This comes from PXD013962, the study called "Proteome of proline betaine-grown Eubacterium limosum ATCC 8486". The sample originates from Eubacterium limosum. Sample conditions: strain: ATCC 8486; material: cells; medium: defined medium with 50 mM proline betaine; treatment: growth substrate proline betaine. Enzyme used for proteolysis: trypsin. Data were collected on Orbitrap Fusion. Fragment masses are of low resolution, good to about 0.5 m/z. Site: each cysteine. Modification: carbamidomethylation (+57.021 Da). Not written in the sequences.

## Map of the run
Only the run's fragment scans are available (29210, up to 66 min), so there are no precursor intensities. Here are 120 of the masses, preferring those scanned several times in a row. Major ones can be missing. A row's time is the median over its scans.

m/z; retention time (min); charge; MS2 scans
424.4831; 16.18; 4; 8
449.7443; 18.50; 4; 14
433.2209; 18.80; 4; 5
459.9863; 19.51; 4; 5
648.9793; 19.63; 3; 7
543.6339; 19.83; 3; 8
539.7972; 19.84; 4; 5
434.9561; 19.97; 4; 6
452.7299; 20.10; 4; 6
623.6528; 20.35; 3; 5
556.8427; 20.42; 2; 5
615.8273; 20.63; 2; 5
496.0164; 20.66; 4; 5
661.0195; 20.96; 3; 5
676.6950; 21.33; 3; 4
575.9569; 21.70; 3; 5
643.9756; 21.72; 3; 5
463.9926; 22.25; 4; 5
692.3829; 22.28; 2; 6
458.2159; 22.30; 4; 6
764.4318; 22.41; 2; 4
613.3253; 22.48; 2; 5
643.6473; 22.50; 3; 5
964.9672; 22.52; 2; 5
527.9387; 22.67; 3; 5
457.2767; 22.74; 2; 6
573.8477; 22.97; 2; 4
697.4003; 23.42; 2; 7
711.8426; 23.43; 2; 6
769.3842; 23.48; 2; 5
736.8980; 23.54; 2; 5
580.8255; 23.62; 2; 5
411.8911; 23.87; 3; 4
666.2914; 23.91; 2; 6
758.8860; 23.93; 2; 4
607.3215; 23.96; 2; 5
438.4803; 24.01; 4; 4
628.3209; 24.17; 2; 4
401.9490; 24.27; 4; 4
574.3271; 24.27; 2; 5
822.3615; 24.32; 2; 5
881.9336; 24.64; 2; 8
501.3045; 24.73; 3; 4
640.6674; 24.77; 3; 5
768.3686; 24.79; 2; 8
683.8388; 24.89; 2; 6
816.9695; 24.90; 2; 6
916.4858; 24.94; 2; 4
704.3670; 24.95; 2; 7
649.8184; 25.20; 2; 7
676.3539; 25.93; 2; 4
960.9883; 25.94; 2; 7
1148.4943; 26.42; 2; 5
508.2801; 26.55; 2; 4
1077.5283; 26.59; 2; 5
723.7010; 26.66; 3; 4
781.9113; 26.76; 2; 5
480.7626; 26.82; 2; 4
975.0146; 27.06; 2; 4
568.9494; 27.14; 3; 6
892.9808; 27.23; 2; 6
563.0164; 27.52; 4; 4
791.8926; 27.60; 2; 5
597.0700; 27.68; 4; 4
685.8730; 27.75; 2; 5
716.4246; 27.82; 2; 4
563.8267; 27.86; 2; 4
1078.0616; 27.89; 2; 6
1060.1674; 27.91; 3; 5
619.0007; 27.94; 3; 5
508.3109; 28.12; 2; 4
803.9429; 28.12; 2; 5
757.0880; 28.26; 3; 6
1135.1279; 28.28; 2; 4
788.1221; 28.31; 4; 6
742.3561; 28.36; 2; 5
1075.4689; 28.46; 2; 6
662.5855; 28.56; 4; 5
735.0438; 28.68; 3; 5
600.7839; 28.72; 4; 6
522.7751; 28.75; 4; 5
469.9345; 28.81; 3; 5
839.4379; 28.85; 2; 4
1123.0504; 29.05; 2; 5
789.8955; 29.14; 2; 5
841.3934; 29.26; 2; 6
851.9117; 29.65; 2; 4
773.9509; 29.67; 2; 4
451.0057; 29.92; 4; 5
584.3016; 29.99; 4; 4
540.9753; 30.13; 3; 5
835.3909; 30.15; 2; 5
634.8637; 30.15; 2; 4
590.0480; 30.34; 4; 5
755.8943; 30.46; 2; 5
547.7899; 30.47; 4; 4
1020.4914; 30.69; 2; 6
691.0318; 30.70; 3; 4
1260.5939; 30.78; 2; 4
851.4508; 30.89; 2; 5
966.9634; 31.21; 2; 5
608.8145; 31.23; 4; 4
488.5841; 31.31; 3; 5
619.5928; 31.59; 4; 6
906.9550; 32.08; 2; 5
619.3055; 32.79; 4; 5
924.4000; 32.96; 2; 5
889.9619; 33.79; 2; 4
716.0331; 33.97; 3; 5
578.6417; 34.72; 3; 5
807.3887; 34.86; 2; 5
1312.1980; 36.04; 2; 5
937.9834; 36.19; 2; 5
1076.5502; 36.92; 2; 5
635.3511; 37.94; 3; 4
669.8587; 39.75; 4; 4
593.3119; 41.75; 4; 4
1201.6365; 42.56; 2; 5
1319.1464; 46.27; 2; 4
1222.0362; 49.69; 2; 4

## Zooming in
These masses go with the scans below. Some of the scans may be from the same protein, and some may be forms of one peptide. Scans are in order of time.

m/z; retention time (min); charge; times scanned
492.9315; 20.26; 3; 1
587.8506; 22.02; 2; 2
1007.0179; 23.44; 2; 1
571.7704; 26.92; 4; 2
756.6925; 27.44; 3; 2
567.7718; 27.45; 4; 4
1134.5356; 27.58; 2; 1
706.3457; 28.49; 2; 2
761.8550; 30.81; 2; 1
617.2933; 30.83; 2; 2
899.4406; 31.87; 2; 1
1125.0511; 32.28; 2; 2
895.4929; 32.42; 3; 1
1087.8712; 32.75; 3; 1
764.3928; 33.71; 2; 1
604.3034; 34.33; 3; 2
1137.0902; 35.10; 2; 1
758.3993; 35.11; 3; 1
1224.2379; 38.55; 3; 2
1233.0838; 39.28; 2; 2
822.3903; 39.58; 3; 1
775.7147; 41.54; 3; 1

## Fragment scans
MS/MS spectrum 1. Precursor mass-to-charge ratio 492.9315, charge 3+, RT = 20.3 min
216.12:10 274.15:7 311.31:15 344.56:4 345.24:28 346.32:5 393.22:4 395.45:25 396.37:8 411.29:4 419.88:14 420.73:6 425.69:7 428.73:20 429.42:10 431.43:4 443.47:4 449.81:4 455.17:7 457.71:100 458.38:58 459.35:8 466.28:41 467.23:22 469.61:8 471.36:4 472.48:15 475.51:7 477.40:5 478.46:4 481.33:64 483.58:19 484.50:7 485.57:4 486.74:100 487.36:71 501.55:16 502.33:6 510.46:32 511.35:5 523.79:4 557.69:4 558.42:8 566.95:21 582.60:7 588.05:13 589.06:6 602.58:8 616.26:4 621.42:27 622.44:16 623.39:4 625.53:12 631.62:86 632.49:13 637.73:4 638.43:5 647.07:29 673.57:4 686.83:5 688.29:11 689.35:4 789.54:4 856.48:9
Putative peptide: NTSQKEPAYIAVR [99%]
From: Uncharacterized protein (B2M23_09160, A0AAC9QU81)
Annotated peaks:
y(2)+ 274.15
y(3)+ 345.24
y(4)+ 458.38
y(5)+ 621.42
y(5)++ 311.31
y(7)+ 789.54
y(7)++ 395.45
y(9)++ 523.79
y(10)++ 588.05
y(11)++ 631.62
b(2)+ 216.12
b(6)+ 688.29
b(7)++ 393.22
b(8)+ 856.48
b(8)++ 428.73
b(9)++ 510.46
b(10)++ 566.95
b(11)++ 602.58
b(8)-H2O++ 419.88
prec-H2O+++ 487.36
y(4)+ isotope 459.35
b(6)+ isotope 689.35

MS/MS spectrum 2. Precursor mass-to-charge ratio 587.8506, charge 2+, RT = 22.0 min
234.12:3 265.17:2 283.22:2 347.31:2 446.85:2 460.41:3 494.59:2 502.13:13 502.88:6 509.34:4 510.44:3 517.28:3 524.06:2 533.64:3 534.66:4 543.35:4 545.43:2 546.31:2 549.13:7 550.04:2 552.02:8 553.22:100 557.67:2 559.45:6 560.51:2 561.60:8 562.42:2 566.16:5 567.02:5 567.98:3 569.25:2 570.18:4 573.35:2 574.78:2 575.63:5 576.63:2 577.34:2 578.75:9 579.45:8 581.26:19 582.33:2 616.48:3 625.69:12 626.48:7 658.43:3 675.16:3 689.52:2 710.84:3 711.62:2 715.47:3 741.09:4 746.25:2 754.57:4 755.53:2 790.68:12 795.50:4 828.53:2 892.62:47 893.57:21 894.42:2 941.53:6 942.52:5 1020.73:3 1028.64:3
Putative peptide: GPQPHVVLLSK [99%]
From: Cyclase family protein (B2M23_14780, A0AAC9QVV9)
Annotated peaks:
y(2)+ 234.12
y(3)+ 347.31
y(4)+ 460.41
y(6)+ 658.43
y(7)+ 795.50
y(8)+ 892.62
y(9)+ 1020.73
b(3)+ 283.22
b(5)+ 517.28
b(6)+ 616.48
b(7)+ 715.47
b(8)+ 828.53
b(9)+ 941.53
b(10)+ 1028.64
y(9)-H2O++ 502.13
prec-H2O++ 578.75
y(8)+ isotope 893.57

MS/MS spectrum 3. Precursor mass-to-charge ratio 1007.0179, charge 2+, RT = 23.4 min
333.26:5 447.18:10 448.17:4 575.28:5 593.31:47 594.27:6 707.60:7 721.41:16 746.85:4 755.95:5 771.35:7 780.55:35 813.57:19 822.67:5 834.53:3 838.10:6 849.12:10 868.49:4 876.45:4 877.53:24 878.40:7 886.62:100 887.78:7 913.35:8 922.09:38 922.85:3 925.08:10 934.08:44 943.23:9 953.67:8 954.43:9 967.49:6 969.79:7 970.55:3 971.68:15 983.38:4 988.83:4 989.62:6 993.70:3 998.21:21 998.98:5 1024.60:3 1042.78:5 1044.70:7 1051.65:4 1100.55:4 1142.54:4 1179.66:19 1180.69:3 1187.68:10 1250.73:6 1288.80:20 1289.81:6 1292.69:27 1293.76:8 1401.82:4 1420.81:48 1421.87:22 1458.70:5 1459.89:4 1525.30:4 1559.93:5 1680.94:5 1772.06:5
Putative peptide: GIAPDTGITSEHLKPYADK [99%]
From: Cyclase family protein (B2M23_14780, A0AAC9QVV9)
Annotated peaks:
y(3)+ 333.26
y(5)+ 593.31
y(6)+ 721.41
y(7)+ 834.53
y(8)+ 971.68
y(9)+ 1100.55
y(10)+ 1187.68
y(11)+ 1288.80
y(12)+ 1401.82
y(13)+ 1458.70
y(14)+ 1559.93
y(14)++ 780.55
y(15)++ 838.10
y(16)+ 1772.06
y(16)++ 886.62
y(17)++ 922.09
b(12)+ 1179.66
b(13)+ 1292.69
b(14)+ 1420.81
b(16)+ 1680.94
b(18)++ 934.08
y(5)-H2O+ 575.28
y(8)-H2O+ 953.67
y(16)-H2O++ 877.53
b(11)-H2O+ 1024.60
b(18)-H2O++ 925.08
prec-H2O++ 998.21
b(12)+ isotope 1180.69
y(11)+ isotope 1289.81
b(13)+ isotope 1293.76
b(14)+ isotope 1421.87
y(13)+ isotope 1459.89

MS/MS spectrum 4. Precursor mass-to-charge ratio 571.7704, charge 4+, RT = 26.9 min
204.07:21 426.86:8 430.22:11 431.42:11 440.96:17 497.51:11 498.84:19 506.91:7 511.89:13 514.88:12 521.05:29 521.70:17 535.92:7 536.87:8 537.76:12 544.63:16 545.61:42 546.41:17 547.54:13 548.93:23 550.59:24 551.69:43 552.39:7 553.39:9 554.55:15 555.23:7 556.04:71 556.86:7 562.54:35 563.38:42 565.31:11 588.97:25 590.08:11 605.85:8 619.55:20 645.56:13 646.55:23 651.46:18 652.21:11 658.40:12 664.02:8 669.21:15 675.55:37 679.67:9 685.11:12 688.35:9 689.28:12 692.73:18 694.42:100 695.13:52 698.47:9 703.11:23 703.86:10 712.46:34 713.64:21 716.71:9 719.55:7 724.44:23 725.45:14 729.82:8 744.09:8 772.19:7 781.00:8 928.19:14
Putative peptide: M[Oxidation]NAHTATHLDAPFHFFPEGK [95%]
From: Cyclase family protein (B2M23_14780, A0AAC9QVV9)
Annotated peaks:
y(2)+ 204.07
y(4)+ 430.22
y(6)+ 724.44
y(10)++ 588.97
y(11)++ 646.55
y(12)++ 703.11
y(16)+++ 605.85
b(8)++ 440.96
b(9)++ 497.51
b(10)++ 555.23
b(13)++ 712.46
b(14)++ 781.00
b(16)++ 928.19
y(7)++ or y(11)+++ 431.42
b(17)+++ or y(17)+++ 651.46
y(6)+ isotope 725.45

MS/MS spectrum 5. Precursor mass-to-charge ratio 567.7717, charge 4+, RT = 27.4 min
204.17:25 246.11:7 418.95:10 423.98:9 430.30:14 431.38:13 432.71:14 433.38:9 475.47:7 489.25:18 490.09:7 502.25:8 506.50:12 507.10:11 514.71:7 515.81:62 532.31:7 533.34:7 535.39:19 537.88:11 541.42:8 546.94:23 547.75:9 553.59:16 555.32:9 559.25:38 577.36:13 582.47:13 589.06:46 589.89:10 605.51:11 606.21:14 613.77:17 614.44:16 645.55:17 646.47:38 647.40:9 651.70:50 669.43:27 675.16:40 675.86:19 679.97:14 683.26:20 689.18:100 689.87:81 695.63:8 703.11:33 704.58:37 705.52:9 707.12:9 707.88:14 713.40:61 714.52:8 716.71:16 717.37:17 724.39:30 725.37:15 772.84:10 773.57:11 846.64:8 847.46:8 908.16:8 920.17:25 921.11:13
Relative to scan 4, this peptide measures about 15.99 Da lighter. The peaks in common include that scan's y(2)+, y(4)+, y(6)+, y(10)++, y(11)++ and y(12)++. Moved by the same mass, divided by the ion's charge: that scan's b(8)++ to 432.71, b(9)++ to 489.25, b(10)++ to 546.94, b(13)++ to 704.58, b(14)++ to 772.84.
Putative peptide: MNAHTATHLDAPFHFFPEGK [99%]
From: Cyclase family protein (B2M23_14780, A0AAC9QVV9)
Annotated peaks:
y(2)+ 204.17
y(4)+ 430.30
y(5)+ 577.36
y(6)+ 724.39
y(10)++ 589.06
y(11)++ 646.47
y(12)++ 703.11
y(13)+++ 514.71
y(16)++ 908.16
y(17)+++ 651.70
y(18)+++ 675.16
y(19)+++ 713.40
b(2)+ 246.11
b(5)+ 555.32
b(8)++ 432.71
b(9)++ 489.25
b(10)++ 546.94
b(11)++ 582.47
b(13)++ 704.58
b(14)++ 772.84
b(14)+++ 515.81
b(15)++ 846.64
b(16)++ 920.17
b(18)+++ 689.18
b(8)-NH3+ 847.46
y(6)+ isotope 725.37

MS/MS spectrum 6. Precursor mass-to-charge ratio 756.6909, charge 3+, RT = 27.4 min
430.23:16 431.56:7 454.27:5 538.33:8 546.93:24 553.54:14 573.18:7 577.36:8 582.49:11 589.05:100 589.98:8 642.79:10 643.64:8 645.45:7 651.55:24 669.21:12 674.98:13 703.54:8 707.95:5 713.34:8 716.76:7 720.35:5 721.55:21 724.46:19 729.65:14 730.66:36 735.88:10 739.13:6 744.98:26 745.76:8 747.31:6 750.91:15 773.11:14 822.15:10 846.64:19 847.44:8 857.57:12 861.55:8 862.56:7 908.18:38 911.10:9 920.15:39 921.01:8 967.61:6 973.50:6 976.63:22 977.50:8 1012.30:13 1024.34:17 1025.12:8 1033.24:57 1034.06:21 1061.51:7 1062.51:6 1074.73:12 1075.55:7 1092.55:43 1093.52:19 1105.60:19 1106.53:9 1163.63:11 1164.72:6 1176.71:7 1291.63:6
Same neutral mass as scan 5, at another charge and at about the same time. The peaks in common include scan 5's b(16)++, y(4)+, y(5)+, y(6)+, y(10)++, y(16)++, y(17)+++ and y(19)+++.
Putative peptide: MNAHTATHLDAPFHFFPEGK [99%]
From: Cyclase family protein (B2M23_14780, A0AAC9QVV9)
Annotated peaks:
y(4)+ 430.23
y(5)+ 577.36
y(6)+ 724.46
y(7)+ 861.55
y(9)+ 1105.60
y(9)++ 553.54
y(10)+ 1176.71
y(10)++ 589.05
y(11)+ 1291.63
y(14)++ 822.15
y(15)++ 857.57
y(16)++ 908.18
y(17)++ 976.63
y(17)+++ 651.55
y(18)++ 1012.30
y(19)+++ 713.34
b(4)+ 454.27
b(10)+ 1092.55
b(10)++ 546.93
b(11)+ 1163.63
b(11)++ 582.49
b(14)++ 773.11
b(15)++ 846.64
b(16)++ 920.15
b(18)++ 1033.24
b(19)++ 1061.51
y(17)-H2O++ 967.61
b(16)-H2O++ 911.10
prec-H2O+++ 750.91
b(10)+ isotope 1093.52
y(9)+ isotope 1106.53
b(11)+ isotope 1164.72

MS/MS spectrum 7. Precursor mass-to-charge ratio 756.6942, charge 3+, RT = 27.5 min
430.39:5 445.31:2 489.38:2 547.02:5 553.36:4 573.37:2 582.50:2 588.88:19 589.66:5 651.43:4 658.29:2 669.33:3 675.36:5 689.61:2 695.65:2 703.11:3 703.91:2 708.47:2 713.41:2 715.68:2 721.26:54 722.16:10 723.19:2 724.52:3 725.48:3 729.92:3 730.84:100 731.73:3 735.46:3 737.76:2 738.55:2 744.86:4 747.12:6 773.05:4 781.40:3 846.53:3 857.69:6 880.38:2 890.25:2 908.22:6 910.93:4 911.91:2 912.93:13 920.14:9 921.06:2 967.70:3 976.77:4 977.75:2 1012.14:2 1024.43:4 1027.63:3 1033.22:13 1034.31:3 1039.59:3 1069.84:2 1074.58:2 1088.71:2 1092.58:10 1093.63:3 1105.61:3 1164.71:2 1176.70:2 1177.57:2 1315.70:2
The same neutral mass as scan 5, in a different charge state and at about the same time. Recurring here: scan 5's b(11)++, b(14)++, b(16)++, y(4)+, y(6)+, y(10)++, y(12)++ and y(16)++.
Putative peptide: MNAHTATHLDAPFHFFPEGK [99%]
From: Cyclase family protein (B2M23_14780, A0AAC9QVV9)
Annotated peaks:
y(4)+ 430.39
y(6)+ 724.52
y(9)+ 1105.61
y(10)+ 1176.70
y(10)++ 588.88
y(12)++ 703.11
y(15)++ 857.69
y(16)++ 908.22
y(17)++ 976.77
y(18)++ 1012.14
b(10)+ 1092.58
b(10)++ 547.02
b(11)++ 582.50
b(14)++ 773.05
b(16)++ 920.14
b(18)++ 1033.22
b(10)+ isotope 1093.63

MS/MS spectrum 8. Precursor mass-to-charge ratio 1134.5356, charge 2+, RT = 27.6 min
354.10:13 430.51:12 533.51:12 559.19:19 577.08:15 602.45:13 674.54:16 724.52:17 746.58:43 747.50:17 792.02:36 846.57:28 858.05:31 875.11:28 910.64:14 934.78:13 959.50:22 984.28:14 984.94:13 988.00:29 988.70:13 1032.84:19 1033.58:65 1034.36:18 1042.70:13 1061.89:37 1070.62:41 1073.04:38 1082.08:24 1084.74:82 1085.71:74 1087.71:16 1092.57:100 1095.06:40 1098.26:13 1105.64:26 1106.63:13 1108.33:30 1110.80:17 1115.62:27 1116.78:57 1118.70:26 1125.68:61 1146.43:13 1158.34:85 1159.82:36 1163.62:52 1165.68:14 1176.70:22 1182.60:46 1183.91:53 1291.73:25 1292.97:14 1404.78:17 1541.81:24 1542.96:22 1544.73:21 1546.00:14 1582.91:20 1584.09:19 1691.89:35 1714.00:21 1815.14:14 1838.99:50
The same neutral mass as scan 7, at another charge and at about the same time. Shared peaks include scan 7's b(10)+, y(4)+, y(6)+, y(9)+ and y(10)+.
Putative peptide: MNAHTATHLDAPFHFFPEGK [99%]
From: Cyclase family protein (B2M23_14780, A0AAC9QVV9)
Annotated peaks:
y(4)+ 430.51
y(6)+ 724.52
y(9)+ 1105.64
y(10)+ 1176.70
y(11)+ 1291.73
y(12)+ 1404.78
y(13)+ 1541.81
y(15)+ 1714.00
y(16)+ 1815.14
b(10)+ 1092.57
b(11)+ 1163.62
b(14)+ 1544.73
b(15)+ 1691.89
b(16)+ 1838.99
b(19)++ 1061.89
y(9)-H2O+ 1087.71
b(9)-H2O+ 959.50
b(8)-H2O+ or b(15)++ 846.57
prec-H2O++ 1125.68
y(9)+ isotope 1106.63
y(13)+ isotope 1542.96

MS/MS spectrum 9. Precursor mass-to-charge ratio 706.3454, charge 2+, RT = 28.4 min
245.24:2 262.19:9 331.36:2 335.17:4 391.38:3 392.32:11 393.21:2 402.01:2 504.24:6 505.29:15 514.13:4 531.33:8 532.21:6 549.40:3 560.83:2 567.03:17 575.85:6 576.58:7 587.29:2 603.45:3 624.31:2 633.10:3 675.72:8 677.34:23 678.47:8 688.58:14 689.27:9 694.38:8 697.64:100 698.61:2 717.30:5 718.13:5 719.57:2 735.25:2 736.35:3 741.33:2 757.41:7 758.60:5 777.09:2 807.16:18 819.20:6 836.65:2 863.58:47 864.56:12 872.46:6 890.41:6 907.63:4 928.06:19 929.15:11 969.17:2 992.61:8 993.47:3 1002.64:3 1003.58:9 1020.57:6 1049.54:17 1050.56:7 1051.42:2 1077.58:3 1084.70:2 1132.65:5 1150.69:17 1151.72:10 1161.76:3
Putative peptide: FNTGEWTALGTSK [99%]
From: Uncharacterized protein (B2M23_09160, A0AAC9QU81)
Annotated peaks:
y(4)+ 392.32
y(5)+ 505.29
y(7)+ 677.34
y(8)+ 863.58
y(10)+ 1049.54
y(11)+ 1150.69
y(11)++ 575.85
y(12)++ 633.10
b(2)+ 262.19
b(5)+ 549.40
b(8)+ 907.63
b(9)+ 1020.57
b(10)+ 1077.58
y(11)-H2O+ 1132.65
y(11)-H2O++ 567.03
b(2)-NH3+ 245.24
b(5)-H2O+ 531.33
b(6)-H2O+ 717.30
b(8)-NH3+ 890.41
b(9)-H2O+ 1002.64
b(9)-NH3+ 1003.58
prec-H2O++ 697.64
y(4)+ isotope 393.21
y(7)+ isotope 678.47
y(8)+ isotope 864.56
y(10)+ isotope 1050.56
y(11)+ isotope 1151.72

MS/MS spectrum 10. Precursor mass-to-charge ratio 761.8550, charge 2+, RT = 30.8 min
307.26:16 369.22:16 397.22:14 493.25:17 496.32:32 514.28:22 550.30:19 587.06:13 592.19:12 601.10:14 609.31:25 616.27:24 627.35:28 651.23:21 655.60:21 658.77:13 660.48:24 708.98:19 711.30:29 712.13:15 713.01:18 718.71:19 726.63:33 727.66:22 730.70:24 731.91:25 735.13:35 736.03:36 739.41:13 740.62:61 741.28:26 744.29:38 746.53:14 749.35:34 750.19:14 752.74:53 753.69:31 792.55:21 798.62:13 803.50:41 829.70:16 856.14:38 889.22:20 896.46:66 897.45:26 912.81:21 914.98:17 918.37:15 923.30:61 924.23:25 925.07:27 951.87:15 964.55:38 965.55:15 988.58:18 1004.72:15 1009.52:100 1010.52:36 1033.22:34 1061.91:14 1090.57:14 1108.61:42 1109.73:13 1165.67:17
Putative peptide: EGDIVLMNTGWCK [99%]
From: Cyclase family protein (B2M23_14780, A0AAC9QVV9)
Annotated peaks:
y(2)+ 307.26
y(3)+ 493.25
y(4)+ 550.30
y(5)+ 651.23
y(7)+ 896.46
y(8)+ 1009.52
y(9)+ 1108.61
b(5)+ 514.28
b(6)+ 627.35
y(9)-H2O+ 1090.57
b(4)-H2O+ 397.22
b(5)-H2O+ 496.32
b(6)-H2O+ 609.31
prec-H2O++ 752.74
y(7)+ isotope 897.45
y(8)+ isotope 1010.52
y(9)+ isotope 1109.73

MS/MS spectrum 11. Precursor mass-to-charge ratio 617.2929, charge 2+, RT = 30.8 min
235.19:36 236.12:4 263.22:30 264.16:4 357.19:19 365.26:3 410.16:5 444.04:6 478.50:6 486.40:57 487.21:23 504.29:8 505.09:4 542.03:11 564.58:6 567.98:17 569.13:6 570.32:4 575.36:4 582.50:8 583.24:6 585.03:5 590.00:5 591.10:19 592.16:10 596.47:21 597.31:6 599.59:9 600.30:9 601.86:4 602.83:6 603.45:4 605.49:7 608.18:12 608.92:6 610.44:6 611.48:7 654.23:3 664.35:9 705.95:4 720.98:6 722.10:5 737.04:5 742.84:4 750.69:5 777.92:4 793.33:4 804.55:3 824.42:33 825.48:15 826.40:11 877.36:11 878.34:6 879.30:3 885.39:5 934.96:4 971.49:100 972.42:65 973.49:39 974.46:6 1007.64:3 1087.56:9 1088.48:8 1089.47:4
Putative peptide: VYFCCFPLK [99%]
From: Cyclase family protein (B2M23_14780, A0AAC9QVV9)
Annotated peaks:
y(3)+ 357.19
y(4)+ 504.29
y(5)+ 664.35
y(6)+ 824.42
y(7)+ 971.49
y(7)++ 486.40
y(8)++ 567.98
b(2)+ 263.22
b(3)+ 410.16
b(6)+ 877.36
b(7)+ 974.46
b(8)+ 1087.56
a(2)+ 235.19
prec-H2O++ 608.18
y(6)+ isotope 825.48
b(6)+ isotope 878.34
y(7)+ isotope 972.42

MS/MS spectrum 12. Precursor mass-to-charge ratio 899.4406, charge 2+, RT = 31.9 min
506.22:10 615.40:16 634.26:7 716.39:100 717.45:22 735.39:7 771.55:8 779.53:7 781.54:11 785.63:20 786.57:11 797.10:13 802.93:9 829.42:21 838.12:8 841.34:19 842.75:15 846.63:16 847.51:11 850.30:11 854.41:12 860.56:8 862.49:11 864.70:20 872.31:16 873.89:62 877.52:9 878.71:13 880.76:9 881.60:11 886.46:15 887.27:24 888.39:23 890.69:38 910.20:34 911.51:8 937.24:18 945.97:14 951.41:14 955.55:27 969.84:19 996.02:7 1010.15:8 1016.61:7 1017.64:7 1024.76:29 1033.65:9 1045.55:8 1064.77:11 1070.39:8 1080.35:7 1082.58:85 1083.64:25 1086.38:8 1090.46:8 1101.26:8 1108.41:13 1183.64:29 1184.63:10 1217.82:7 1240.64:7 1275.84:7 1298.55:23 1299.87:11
Putative peptide: DITGLDPQEIPLDDEK [90%]
From: DNA polymerase III PolC-type (polC, A0AAC9QVY5)
Annotated peaks:
y(4)+ 506.22
y(6)+ 716.39
y(7)+ 829.42
y(10)+ 1183.64
y(11)+ 1298.55
y(14)++ 785.63
b(6)+ 615.40
b(10)+ 1082.58
b(9)-H2O+ 951.41
b(12)-NH3+ 1275.84
prec-H2O++ 890.69
y(6)+ isotope 717.45
b(10)+ isotope 1083.64
y(10)+ isotope 1184.63

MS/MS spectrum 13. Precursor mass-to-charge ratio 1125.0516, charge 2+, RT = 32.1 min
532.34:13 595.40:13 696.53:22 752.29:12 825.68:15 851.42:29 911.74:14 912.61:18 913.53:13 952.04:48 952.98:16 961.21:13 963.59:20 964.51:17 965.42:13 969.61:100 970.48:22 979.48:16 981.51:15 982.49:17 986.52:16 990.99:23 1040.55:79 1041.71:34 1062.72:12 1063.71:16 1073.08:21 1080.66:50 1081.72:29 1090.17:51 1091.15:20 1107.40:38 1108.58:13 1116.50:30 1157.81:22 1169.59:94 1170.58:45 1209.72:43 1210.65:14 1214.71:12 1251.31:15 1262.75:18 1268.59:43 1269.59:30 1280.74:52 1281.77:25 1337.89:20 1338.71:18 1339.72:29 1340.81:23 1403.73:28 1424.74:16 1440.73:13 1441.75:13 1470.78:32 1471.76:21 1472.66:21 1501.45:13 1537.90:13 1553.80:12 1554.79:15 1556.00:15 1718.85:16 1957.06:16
Putative peptide: AVVYVYNTAVEAGSETSDVFK [99%]
From: Uncharacterized protein (B2M23_09160, A0AAC9QU81)
Annotated peaks:
y(5)+ 595.40
y(6)+ 696.53
y(8)+ 912.61
y(9)+ 969.61
y(10)+ 1040.55
y(11)+ 1169.59
y(12)+ 1268.59
y(13)+ 1339.72
y(14)+ 1440.73
y(15)+ 1554.79
b(5)+ 532.34
b(9)+ 981.51
b(10)+ 1080.66
b(11)+ 1209.72
b(12)+ 1280.74
b(13)+ 1337.89
b(14)+ 1424.74
b(15)+ 1553.80
b(9)-H2O+ 963.59
b(10)-H2O+ 1062.72
b(10)-NH3+ 1063.71
b(12)-H2O+ 1262.75
y(8)+ isotope 913.53
y(9)+ isotope 970.48
y(10)+ isotope 1041.71
b(10)+ isotope 1081.72
y(11)+ isotope 1170.58
b(11)+ isotope 1210.65
y(12)+ isotope 1269.59
b(12)+ isotope 1281.77
b(13)+ isotope 1338.71
y(13)+ isotope 1340.81
y(14)+ isotope 1441.75

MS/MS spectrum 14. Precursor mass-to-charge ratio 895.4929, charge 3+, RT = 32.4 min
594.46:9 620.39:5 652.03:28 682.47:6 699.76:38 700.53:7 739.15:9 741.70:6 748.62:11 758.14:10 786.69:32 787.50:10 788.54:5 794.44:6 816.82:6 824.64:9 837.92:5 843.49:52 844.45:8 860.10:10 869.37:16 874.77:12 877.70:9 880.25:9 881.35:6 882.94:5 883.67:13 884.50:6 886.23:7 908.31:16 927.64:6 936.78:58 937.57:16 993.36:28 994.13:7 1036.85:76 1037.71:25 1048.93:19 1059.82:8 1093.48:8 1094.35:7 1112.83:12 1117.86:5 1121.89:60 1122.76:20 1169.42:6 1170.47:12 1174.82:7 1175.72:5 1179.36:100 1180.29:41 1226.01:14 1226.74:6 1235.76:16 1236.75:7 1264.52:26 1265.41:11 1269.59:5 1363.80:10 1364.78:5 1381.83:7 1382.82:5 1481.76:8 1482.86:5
Putative peptide: GVGIDGLSIGGWGPDKGPQPHVVLLSK with an M+1 precursor [98%]
From: Cyclase family protein (B2M23_14780, A0AAC9QVV9)
Annotated peaks:
y(10)+ 1117.86
y(11)+ 1174.82
y(12)++ 652.03
y(14)++ 758.14
y(15)++ 786.69
y(17)++ 908.31
y(18)++ 936.78
y(19)++ 993.36
y(20)++ 1036.85
y(21)++ 1093.48
y(22)++ 1121.89
y(23)++ 1179.36
y(24)++ 1235.76
y(25)++ 1264.52
y(25)+++ 843.49
b(8)+ 699.76
b(15)+ 1381.83
b(24)++ 1169.42
b(25)++ 1226.01
b(26)++ 1269.59
y(8)-H2O+ 874.77
y(23)-H2O++ 1170.47
b(7)-H2O+ 594.46
b(15)-H2O+ 1363.80
b(12)+ or b(23)++ 1112.83
y(11)+ isotope 1175.72
b(15)-H2O+ isotope 1364.78
b(15)+ isotope 1382.82

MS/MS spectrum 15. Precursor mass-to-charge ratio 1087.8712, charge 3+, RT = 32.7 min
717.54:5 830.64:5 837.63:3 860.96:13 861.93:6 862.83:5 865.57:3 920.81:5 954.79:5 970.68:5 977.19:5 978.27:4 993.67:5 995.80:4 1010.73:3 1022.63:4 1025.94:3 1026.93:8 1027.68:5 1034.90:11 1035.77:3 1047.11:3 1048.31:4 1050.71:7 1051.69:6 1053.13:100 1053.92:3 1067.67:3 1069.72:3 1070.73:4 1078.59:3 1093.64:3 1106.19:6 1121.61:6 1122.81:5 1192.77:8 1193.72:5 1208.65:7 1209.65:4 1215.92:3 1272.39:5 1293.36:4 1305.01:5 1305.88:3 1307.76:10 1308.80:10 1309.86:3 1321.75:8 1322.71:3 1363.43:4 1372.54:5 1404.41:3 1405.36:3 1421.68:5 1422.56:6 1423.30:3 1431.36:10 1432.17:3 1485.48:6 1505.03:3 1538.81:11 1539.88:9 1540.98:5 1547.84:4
Putative peptide: SVNVHDNANAADIKDFQ[Deamidated]IDAAGYLAQVQSGK with an M+1 precursor [55%]; else SVNVHDNAN[Deamidated]AADIKDFQIDAAGYLAQVQSGK with an M+1 precursor [15%]; else SVNVHDNANAADIKDFQIDAAGYLAQVQSGK with an M+2 precursor [10%]; else SVNVHDN[Deamidated]ANAADIKDFQIDAAGYLAQVQSGK with an M+1 precursor [5%]
A deamidated peptide is hard to tell from a heavier isotope of the unmodified one.
From: Uncharacterized protein (B2M23_09160, A0AAC9QU81)
Annotated peaks (best match):
y(7)+ 717.54
y(8)+ 830.64
y(9)+ 993.67
y(10)+ 1050.71
y(12)+ 1192.77
y(13)+ 1307.76
y(18)++ 970.68
y(27)++ 1431.36
b(8)+ 837.63
b(10)+ 1022.63
b(11)+ 1093.64
b(12)+ 1208.65
b(13)+ 1321.75
b(19)++ 1034.90
b(20)++ 1070.73
b(21)++ 1106.19
y(19)++ or b(19)-NH3++ 1026.93
y(12)+ isotope 1193.72
b(12)+ isotope 1209.65
b(13)+ isotope 1322.71

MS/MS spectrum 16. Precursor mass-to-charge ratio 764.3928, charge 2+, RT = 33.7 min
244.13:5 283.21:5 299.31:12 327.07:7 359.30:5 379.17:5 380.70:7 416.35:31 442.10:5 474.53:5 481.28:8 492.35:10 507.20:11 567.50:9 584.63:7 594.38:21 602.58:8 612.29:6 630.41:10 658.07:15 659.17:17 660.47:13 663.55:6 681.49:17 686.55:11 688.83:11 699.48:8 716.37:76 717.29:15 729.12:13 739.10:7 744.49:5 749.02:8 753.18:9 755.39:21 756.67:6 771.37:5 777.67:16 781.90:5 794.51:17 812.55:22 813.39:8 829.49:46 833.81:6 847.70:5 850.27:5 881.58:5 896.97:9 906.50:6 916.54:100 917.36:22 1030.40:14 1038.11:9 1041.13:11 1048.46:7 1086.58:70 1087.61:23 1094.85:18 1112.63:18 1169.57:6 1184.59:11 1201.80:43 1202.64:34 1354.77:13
Putative peptide: GVGIDGLSIGGWGPDK [99%]
From: Cyclase family protein (B2M23_14780, A0AAC9QVV9)
Annotated peaks:
y(3)+ 359.30
y(4)+ 416.35
y(7)+ 716.37
y(8)+ 829.49
y(9)+ 916.54
y(11)+ 1086.58
y(12)+ 1201.80
y(13)++ 658.07
y(14)++ 686.55
b(7)+ 612.29
b(8)+ 699.48
b(9)+ 812.55
b(12)+ 1112.63
b(13)+ 1169.57
y(2)-H2O+ 244.13
y(12)-NH3+ 1184.59
y(14)-NH3+ 1354.77
b(6)-H2O+ 481.28
b(7)-H2O+ 594.38
b(8)-H2O+ 681.49
b(9)-H2O+ 794.51
a(4)+ 299.31
prec-H2O++ 755.39
y(7)+ isotope 717.29
b(9)+ isotope 813.39
y(9)+ isotope 917.36
y(11)+ isotope 1087.61
y(12)+ isotope 1202.64

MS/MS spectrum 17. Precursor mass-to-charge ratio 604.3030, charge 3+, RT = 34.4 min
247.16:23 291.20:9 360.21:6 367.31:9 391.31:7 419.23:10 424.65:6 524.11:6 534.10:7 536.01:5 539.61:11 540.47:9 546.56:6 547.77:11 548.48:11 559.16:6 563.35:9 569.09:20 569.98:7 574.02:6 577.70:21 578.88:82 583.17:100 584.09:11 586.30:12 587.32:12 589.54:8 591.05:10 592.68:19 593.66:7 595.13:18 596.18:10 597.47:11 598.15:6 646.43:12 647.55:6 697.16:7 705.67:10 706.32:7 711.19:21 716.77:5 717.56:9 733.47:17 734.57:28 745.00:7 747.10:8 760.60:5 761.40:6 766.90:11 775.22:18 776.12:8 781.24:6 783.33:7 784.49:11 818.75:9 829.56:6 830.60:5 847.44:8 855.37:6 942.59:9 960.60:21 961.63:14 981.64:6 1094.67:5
Putative peptide: DFQIDAAGYLAQVQSGK [90%]
From: Uncharacterized protein (B2M23_09160, A0AAC9QU81)
Annotated peaks:
y(3)+ 291.20
y(4)+ 419.23
y(6)+ 646.43
y(7)+ 717.56
y(14)++ 711.19
y(15)++ 775.22
b(3)+ 391.31
b(7)+ 761.40
b(10)+ 1094.67
b(10)++ 547.77
b(11)++ 583.17

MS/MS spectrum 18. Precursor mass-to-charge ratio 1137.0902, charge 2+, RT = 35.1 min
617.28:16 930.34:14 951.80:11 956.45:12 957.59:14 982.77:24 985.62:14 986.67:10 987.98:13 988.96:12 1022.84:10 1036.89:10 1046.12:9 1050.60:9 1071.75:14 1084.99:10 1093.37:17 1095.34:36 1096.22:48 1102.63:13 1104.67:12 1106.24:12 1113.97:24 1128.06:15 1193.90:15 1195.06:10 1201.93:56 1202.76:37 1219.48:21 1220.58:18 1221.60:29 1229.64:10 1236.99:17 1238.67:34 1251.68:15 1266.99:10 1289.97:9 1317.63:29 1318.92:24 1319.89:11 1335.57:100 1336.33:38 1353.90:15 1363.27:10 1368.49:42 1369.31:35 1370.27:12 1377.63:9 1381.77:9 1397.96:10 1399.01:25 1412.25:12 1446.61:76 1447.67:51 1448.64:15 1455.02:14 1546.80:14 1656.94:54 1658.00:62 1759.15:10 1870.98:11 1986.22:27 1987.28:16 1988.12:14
Putative peptide: KIDEMPIEGFQGEAVIIDLR [90%]
From: Cyclase family protein (B2M23_14780, A0AAC9QVV9)
Annotated peaks:
y(9)+ 985.62
y(12)+ 1317.63
y(13)+ 1446.61
y(15)+ 1656.94
b(5)+ 617.28
b(8)+ 956.45
b(17)+ 1870.98
prec-H2O++ 1128.06
y(9)+ isotope 986.67
y(13)+ isotope 1447.67
y(15)+ isotope 1658.00

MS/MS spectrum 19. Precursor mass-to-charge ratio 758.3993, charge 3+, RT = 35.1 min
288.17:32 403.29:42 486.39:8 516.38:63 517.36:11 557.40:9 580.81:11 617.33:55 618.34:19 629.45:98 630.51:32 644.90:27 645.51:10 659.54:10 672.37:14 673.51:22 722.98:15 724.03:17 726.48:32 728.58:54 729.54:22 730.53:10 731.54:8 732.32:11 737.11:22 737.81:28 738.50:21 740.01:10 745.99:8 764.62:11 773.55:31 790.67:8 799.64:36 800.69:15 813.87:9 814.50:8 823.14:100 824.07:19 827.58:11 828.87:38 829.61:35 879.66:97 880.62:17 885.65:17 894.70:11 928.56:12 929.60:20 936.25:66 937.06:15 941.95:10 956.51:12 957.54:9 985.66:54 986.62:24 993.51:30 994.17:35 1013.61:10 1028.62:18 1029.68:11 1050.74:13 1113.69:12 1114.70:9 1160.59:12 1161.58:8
The same neutral mass as scan 18, at another charge and at about the same time. Shared peaks include that scan's b(5)+, b(8)+ and y(9)+.
Putative peptide: KIDEMPIEGFQGEAVIIDLR [99%]
From: Cyclase family protein (B2M23_14780, A0AAC9QVV9)
Annotated peaks:
y(2)+ 288.17
y(3)+ 403.29
y(4)+ 516.38
y(5)+ 629.45
y(6)+ 728.58
y(7)+ 799.64
y(8)+ 928.56
y(9)+ 985.66
y(10)+ 1113.69
y(10)++ 557.40
y(12)++ 659.54
y(13)++ 724.03
y(15)++ 828.87
y(16)++ 894.70
b(4)+ 486.39
b(5)+ 617.33
b(7)+ 827.58
b(8)+ 956.51
b(9)+ 1013.61
b(10)+ 1160.59
b(10)++ 580.81
b(11)++ 644.90
b(12)++ 673.51
b(13)++ 737.81
b(14)++ 773.55
b(15)++ 823.14
b(16)++ 879.66
b(17)++ 936.25
b(18)++ 993.51
y(16)-H2O++ 885.65
b(14)-H2O++ 764.62
y(4)+ isotope 517.36
b(5)+ isotope 618.34
y(5)+ isotope 630.51
y(6)+ isotope 729.54
y(7)+ isotope 800.69
b(8)+ isotope 957.54
y(9)+ isotope 986.62
y(10)+ isotope 1114.70
b(10)+ isotope 1161.58

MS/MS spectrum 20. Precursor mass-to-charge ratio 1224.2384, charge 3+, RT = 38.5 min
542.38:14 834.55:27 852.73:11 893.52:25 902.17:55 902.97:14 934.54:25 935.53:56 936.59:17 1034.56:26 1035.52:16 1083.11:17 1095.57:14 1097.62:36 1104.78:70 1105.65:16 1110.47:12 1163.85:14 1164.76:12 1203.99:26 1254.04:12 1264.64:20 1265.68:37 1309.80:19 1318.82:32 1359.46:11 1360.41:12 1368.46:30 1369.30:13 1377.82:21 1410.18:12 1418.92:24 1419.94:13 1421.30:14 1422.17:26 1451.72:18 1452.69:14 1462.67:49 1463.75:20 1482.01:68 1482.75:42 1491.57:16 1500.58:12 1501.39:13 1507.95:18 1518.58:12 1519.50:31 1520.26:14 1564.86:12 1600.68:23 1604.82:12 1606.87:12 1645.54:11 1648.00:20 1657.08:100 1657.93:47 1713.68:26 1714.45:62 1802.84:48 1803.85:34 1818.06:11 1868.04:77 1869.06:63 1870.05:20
Putative peptide: VFDMSQPVFHNCPGWPTYELTEVTYEAINPK with an M+1 precursor [85%]; else VFDMSQPVFHN[Deamidated]CPGWPTYELTEVTYEAINPK [5%]; else VFDMSQ[Deamidated]PVFHNCPGWPTYELTEVTYEAINPK [5%]
A deamidated peptide is hard to tell from a heavier isotope of the unmodified one.
From: Cyclase family protein (B2M23_14780, A0AAC9QVV9)
Annotated peaks (best match):
y(5)+ 542.38
y(7)+ 834.55
y(8)+ 935.53
y(9)+ 1034.56
y(11)+ 1264.64
y(12)+ 1377.82
y(16)+ 1868.04
y(16)++ 934.54
y(19)++ 1104.78
y(25)++ 1482.01
b(12)+ 1462.67
b(15)+ 1802.84
b(15)++ 902.17
b(20)++ 1203.99
b(21)++ 1254.04
b(22)++ 1318.82
b(23)++ 1368.46
b(24)++ 1418.92
b(25)++ 1500.58
b(26)++ 1564.86
b(27)++ 1600.68
b(28)++ 1657.08
b(29)++ 1713.68
y(19)-H2O++ 1095.57
b(22)-H2O++ 1309.80
b(28)-H2O++ 1648.00
y(8)+ isotope 936.59
y(9)+ isotope 1035.52
b(12)+ isotope 1463.75
b(15)+ isotope 1803.85
y(16)+ isotope 1869.06

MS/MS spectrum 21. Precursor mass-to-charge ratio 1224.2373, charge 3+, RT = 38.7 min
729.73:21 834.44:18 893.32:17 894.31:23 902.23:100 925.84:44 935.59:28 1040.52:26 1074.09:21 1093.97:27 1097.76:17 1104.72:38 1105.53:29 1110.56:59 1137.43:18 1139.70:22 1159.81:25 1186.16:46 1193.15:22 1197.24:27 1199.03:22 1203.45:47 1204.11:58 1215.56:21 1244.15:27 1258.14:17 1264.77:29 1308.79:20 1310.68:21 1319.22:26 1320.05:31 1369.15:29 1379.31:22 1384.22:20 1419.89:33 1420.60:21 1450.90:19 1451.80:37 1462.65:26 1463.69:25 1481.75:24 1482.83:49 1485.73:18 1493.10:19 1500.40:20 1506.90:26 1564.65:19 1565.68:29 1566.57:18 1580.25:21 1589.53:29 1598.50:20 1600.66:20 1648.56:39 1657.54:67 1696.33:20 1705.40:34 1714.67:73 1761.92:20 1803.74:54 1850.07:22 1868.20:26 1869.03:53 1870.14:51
Putative peptide: VFDMSQPVFHN[Deamidated]CPGWPTYELTEVTYEAINPK [85%]
From: Cyclase family protein (B2M23_14780, A0AAC9QVV9)
Annotated peaks:
y(7)+ 834.44
y(8)+ 935.59
y(11)+ 1264.77
y(13)+ 1506.90
y(16)+ 1868.20
y(19)++ 1104.72
y(23)++ 1384.22
b(15)+ 1803.74
b(15)++ 902.23
b(20)++ 1204.11
b(22)++ 1319.22
b(26)++ 1565.68
b(28)++ 1657.54
b(29)++ 1714.67
b(18)-H2O++ 1074.09
b(28)-H2O++ 1648.56
b(29)-H2O++ 1705.40
b(27)++ or b(14)-NH3+ 1600.66

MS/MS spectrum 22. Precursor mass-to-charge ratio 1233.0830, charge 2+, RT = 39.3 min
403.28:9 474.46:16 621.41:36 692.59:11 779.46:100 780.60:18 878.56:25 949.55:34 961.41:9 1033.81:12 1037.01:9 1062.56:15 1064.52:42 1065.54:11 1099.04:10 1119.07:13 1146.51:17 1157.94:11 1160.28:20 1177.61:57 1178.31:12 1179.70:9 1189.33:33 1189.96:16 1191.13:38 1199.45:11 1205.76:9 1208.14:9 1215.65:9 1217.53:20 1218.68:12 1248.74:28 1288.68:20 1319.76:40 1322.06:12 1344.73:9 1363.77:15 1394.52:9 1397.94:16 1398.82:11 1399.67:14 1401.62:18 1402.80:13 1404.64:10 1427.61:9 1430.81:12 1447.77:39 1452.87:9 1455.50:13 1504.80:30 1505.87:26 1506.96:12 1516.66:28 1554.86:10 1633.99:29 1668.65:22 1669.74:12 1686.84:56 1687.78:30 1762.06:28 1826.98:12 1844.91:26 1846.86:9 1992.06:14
Putative peptide: LDISCDGAEGQAALDAVSAFADIR [99%]
From: Uncharacterized protein (B2M23_09160, A0AAC9QU81)
Annotated peaks:
y(3)+ 403.28
y(4)+ 474.46
y(5)+ 621.41
y(7)+ 779.46
y(8)+ 878.56
y(9)+ 949.55
y(10)+ 1064.52
y(11)+ 1177.61
y(12)+ 1248.74
y(13)+ 1319.76
y(14)+ 1447.77
y(15)+ 1504.80
y(16)+ 1633.99
y(18)+ 1762.06
y(21)++ 1062.56
y(22)++ 1119.07
b(9)+ 961.41
b(11)+ 1146.51
b(12)+ 1217.53
b(13)+ 1288.68
b(14)+ 1401.62
b(15)+ 1516.66
b(17)+ 1686.84
b(19)+ 1844.91
b(20)+ 1992.06
y(14)-NH3+ 1430.81
b(19)-H2O+ 1826.98
y(7)+ isotope 780.60
y(10)+ isotope 1065.54
b(12)+ isotope 1218.68
b(14)+ isotope 1402.80
y(15)+ isotope 1505.87
b(17)+ isotope 1687.78

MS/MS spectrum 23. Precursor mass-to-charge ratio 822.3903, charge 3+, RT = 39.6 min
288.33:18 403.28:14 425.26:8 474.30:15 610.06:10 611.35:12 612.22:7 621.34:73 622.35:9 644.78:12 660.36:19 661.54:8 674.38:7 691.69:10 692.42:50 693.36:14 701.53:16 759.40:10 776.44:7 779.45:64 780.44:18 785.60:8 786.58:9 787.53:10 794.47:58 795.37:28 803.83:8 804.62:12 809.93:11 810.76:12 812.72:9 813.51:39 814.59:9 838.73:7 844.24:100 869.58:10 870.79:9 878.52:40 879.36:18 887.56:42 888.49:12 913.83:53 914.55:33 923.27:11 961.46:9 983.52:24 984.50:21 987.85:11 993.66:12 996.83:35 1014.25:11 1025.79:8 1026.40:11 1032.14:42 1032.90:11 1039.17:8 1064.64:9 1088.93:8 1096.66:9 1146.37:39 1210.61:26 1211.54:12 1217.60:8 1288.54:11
The same neutral mass as scan 22, in a different charge state and at about the same time. Recurring here: that scan's b(12)+, b(13)+, y(3)+, y(4)+, y(5)+, y(7)+, y(8)+ and y(10)+.
Putative peptide: LDISCDGAEGQAALDAVSAFADIR [99%]
From: Uncharacterized protein (B2M23_09160, A0AAC9QU81)
Annotated peaks:
y(2)+ 288.33
y(3)+ 403.28
y(4)+ 474.30
y(5)+ 621.34
y(6)+ 692.42
y(7)+ 779.45
y(8)+ 878.52
y(10)+ 1064.64
y(13)++ 660.36
b(9)+ 961.46
b(12)+ 1217.60
b(13)+ 1288.54
b(13)++ 644.78
b(14)++ 701.53
b(16)++ 794.47
b(17)++ 844.24
b(18)++ 887.56
b(19)++ 923.27
b(20)++ 996.83
b(21)++ 1032.14
y(6)-H2O+ 674.38
b(16)-H2O++ 785.60
b(23)++ or b(11)+ 1146.37
y(5)+ isotope 622.35
y(6)+ isotope 693.36
y(7)+ isotope 780.44
y(8)+ isotope 879.36

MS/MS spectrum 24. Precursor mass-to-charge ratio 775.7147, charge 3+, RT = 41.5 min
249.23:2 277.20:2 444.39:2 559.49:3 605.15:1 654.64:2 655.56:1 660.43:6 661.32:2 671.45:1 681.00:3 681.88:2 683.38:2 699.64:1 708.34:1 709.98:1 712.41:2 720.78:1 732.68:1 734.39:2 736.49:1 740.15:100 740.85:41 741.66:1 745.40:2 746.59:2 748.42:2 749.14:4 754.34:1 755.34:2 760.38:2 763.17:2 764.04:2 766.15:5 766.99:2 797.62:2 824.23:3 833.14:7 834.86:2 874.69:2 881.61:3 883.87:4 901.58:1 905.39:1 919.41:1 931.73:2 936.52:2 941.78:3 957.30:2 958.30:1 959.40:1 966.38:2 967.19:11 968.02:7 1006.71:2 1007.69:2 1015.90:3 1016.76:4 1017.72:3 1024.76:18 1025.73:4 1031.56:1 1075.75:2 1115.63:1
Putative peptide: no confident match

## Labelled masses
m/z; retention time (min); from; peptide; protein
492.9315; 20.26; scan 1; NTSQKEPAYIAVR; Uncharacterized protein (A0AAC9QU81)
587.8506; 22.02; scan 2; GPQPHVVLLSK; Cyclase family protein (A0AAC9QVV9)
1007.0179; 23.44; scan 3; GIAPDTGITSEHLKPYADK; Cyclase family protein (A0AAC9QVV9)
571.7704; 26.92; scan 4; M[Oxidation]NAHTATHLDAPFHFFPEGK; Cyclase family protein (A0AAC9QVV9)
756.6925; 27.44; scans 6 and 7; MNAHTATHLDAPFHFFPEGK; Cyclase family protein (A0AAC9QVV9)
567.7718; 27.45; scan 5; MNAHTATHLDAPFHFFPEGK; Cyclase family protein (A0AAC9QVV9)
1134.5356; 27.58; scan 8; MNAHTATHLDAPFHFFPEGK; Cyclase family protein (A0AAC9QVV9)
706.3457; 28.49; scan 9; FNTGEWTALGTSK; Uncharacterized protein (A0AAC9QU81)
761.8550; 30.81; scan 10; EGDIVLMNTGWCK; Cyclase family protein (A0AAC9QVV9)
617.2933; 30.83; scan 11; VYFCCFPLK; Cyclase family protein (A0AAC9QVV9)
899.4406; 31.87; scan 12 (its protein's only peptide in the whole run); DITGLDPQEIPLDDEK; polC (rests on one peptide)
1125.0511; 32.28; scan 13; AVVYVYNTAVEAGSETSDVFK; Uncharacterized protein (A0AAC9QU81)
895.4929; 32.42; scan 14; GVGIDGLSIGGWGPDKGPQPHVVLLSK with an M+1 precursor; Cyclase family protein (A0AAC9QVV9)
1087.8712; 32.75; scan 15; SVNVHDNANAADIKDFQ[Deamidated]IDAAGYLAQVQSGK with an M+1 precursor (uncertain); Uncharacterized protein (A0AAC9QU81)
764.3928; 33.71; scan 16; GVGIDGLSIGGWGPDK; Cyclase family protein (A0AAC9QVV9)
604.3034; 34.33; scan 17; DFQIDAAGYLAQVQSGK; Uncharacterized protein (A0AAC9QU81)
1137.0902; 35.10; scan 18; KIDEMPIEGFQGEAVIIDLR; Cyclase family protein (A0AAC9QVV9)
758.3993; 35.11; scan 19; KIDEMPIEGFQGEAVIIDLR; Cyclase family protein (A0AAC9QVV9)
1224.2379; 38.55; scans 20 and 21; VFDMSQPVFHNCPGWPTYELTEVTYEAINPK with an M+1 precursor; Cyclase family protein (A0AAC9QVV9)
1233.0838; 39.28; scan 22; LDISCDGAEGQAALDAVSAFADIR; Uncharacterized protein (A0AAC9QU81)
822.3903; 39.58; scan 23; LDISCDGAEGQAALDAVSAFADIR; Uncharacterized protein (A0AAC9QU81)
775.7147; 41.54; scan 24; unlabelled; -

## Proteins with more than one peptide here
- Scans 1, 9, 13, 15, 17, 22 and 23: 6 peptides of Uncharacterized protein (B2M23_09160, A0AAC9QU81). These scans cover residues 93-142 and 146-197 of its 211 residues.
- Scans 2, 3, 4, 5, 6, 7, 8, 10, 11, 14, 16, 18, 19, 20 and 21: 9 peptides of Cyclase family protein (B2M23_14780, A0AAC9QVV9). These scans cover residues 8-38, 48-106, 109-121, 151-177 and 197-205 of its 220 residues.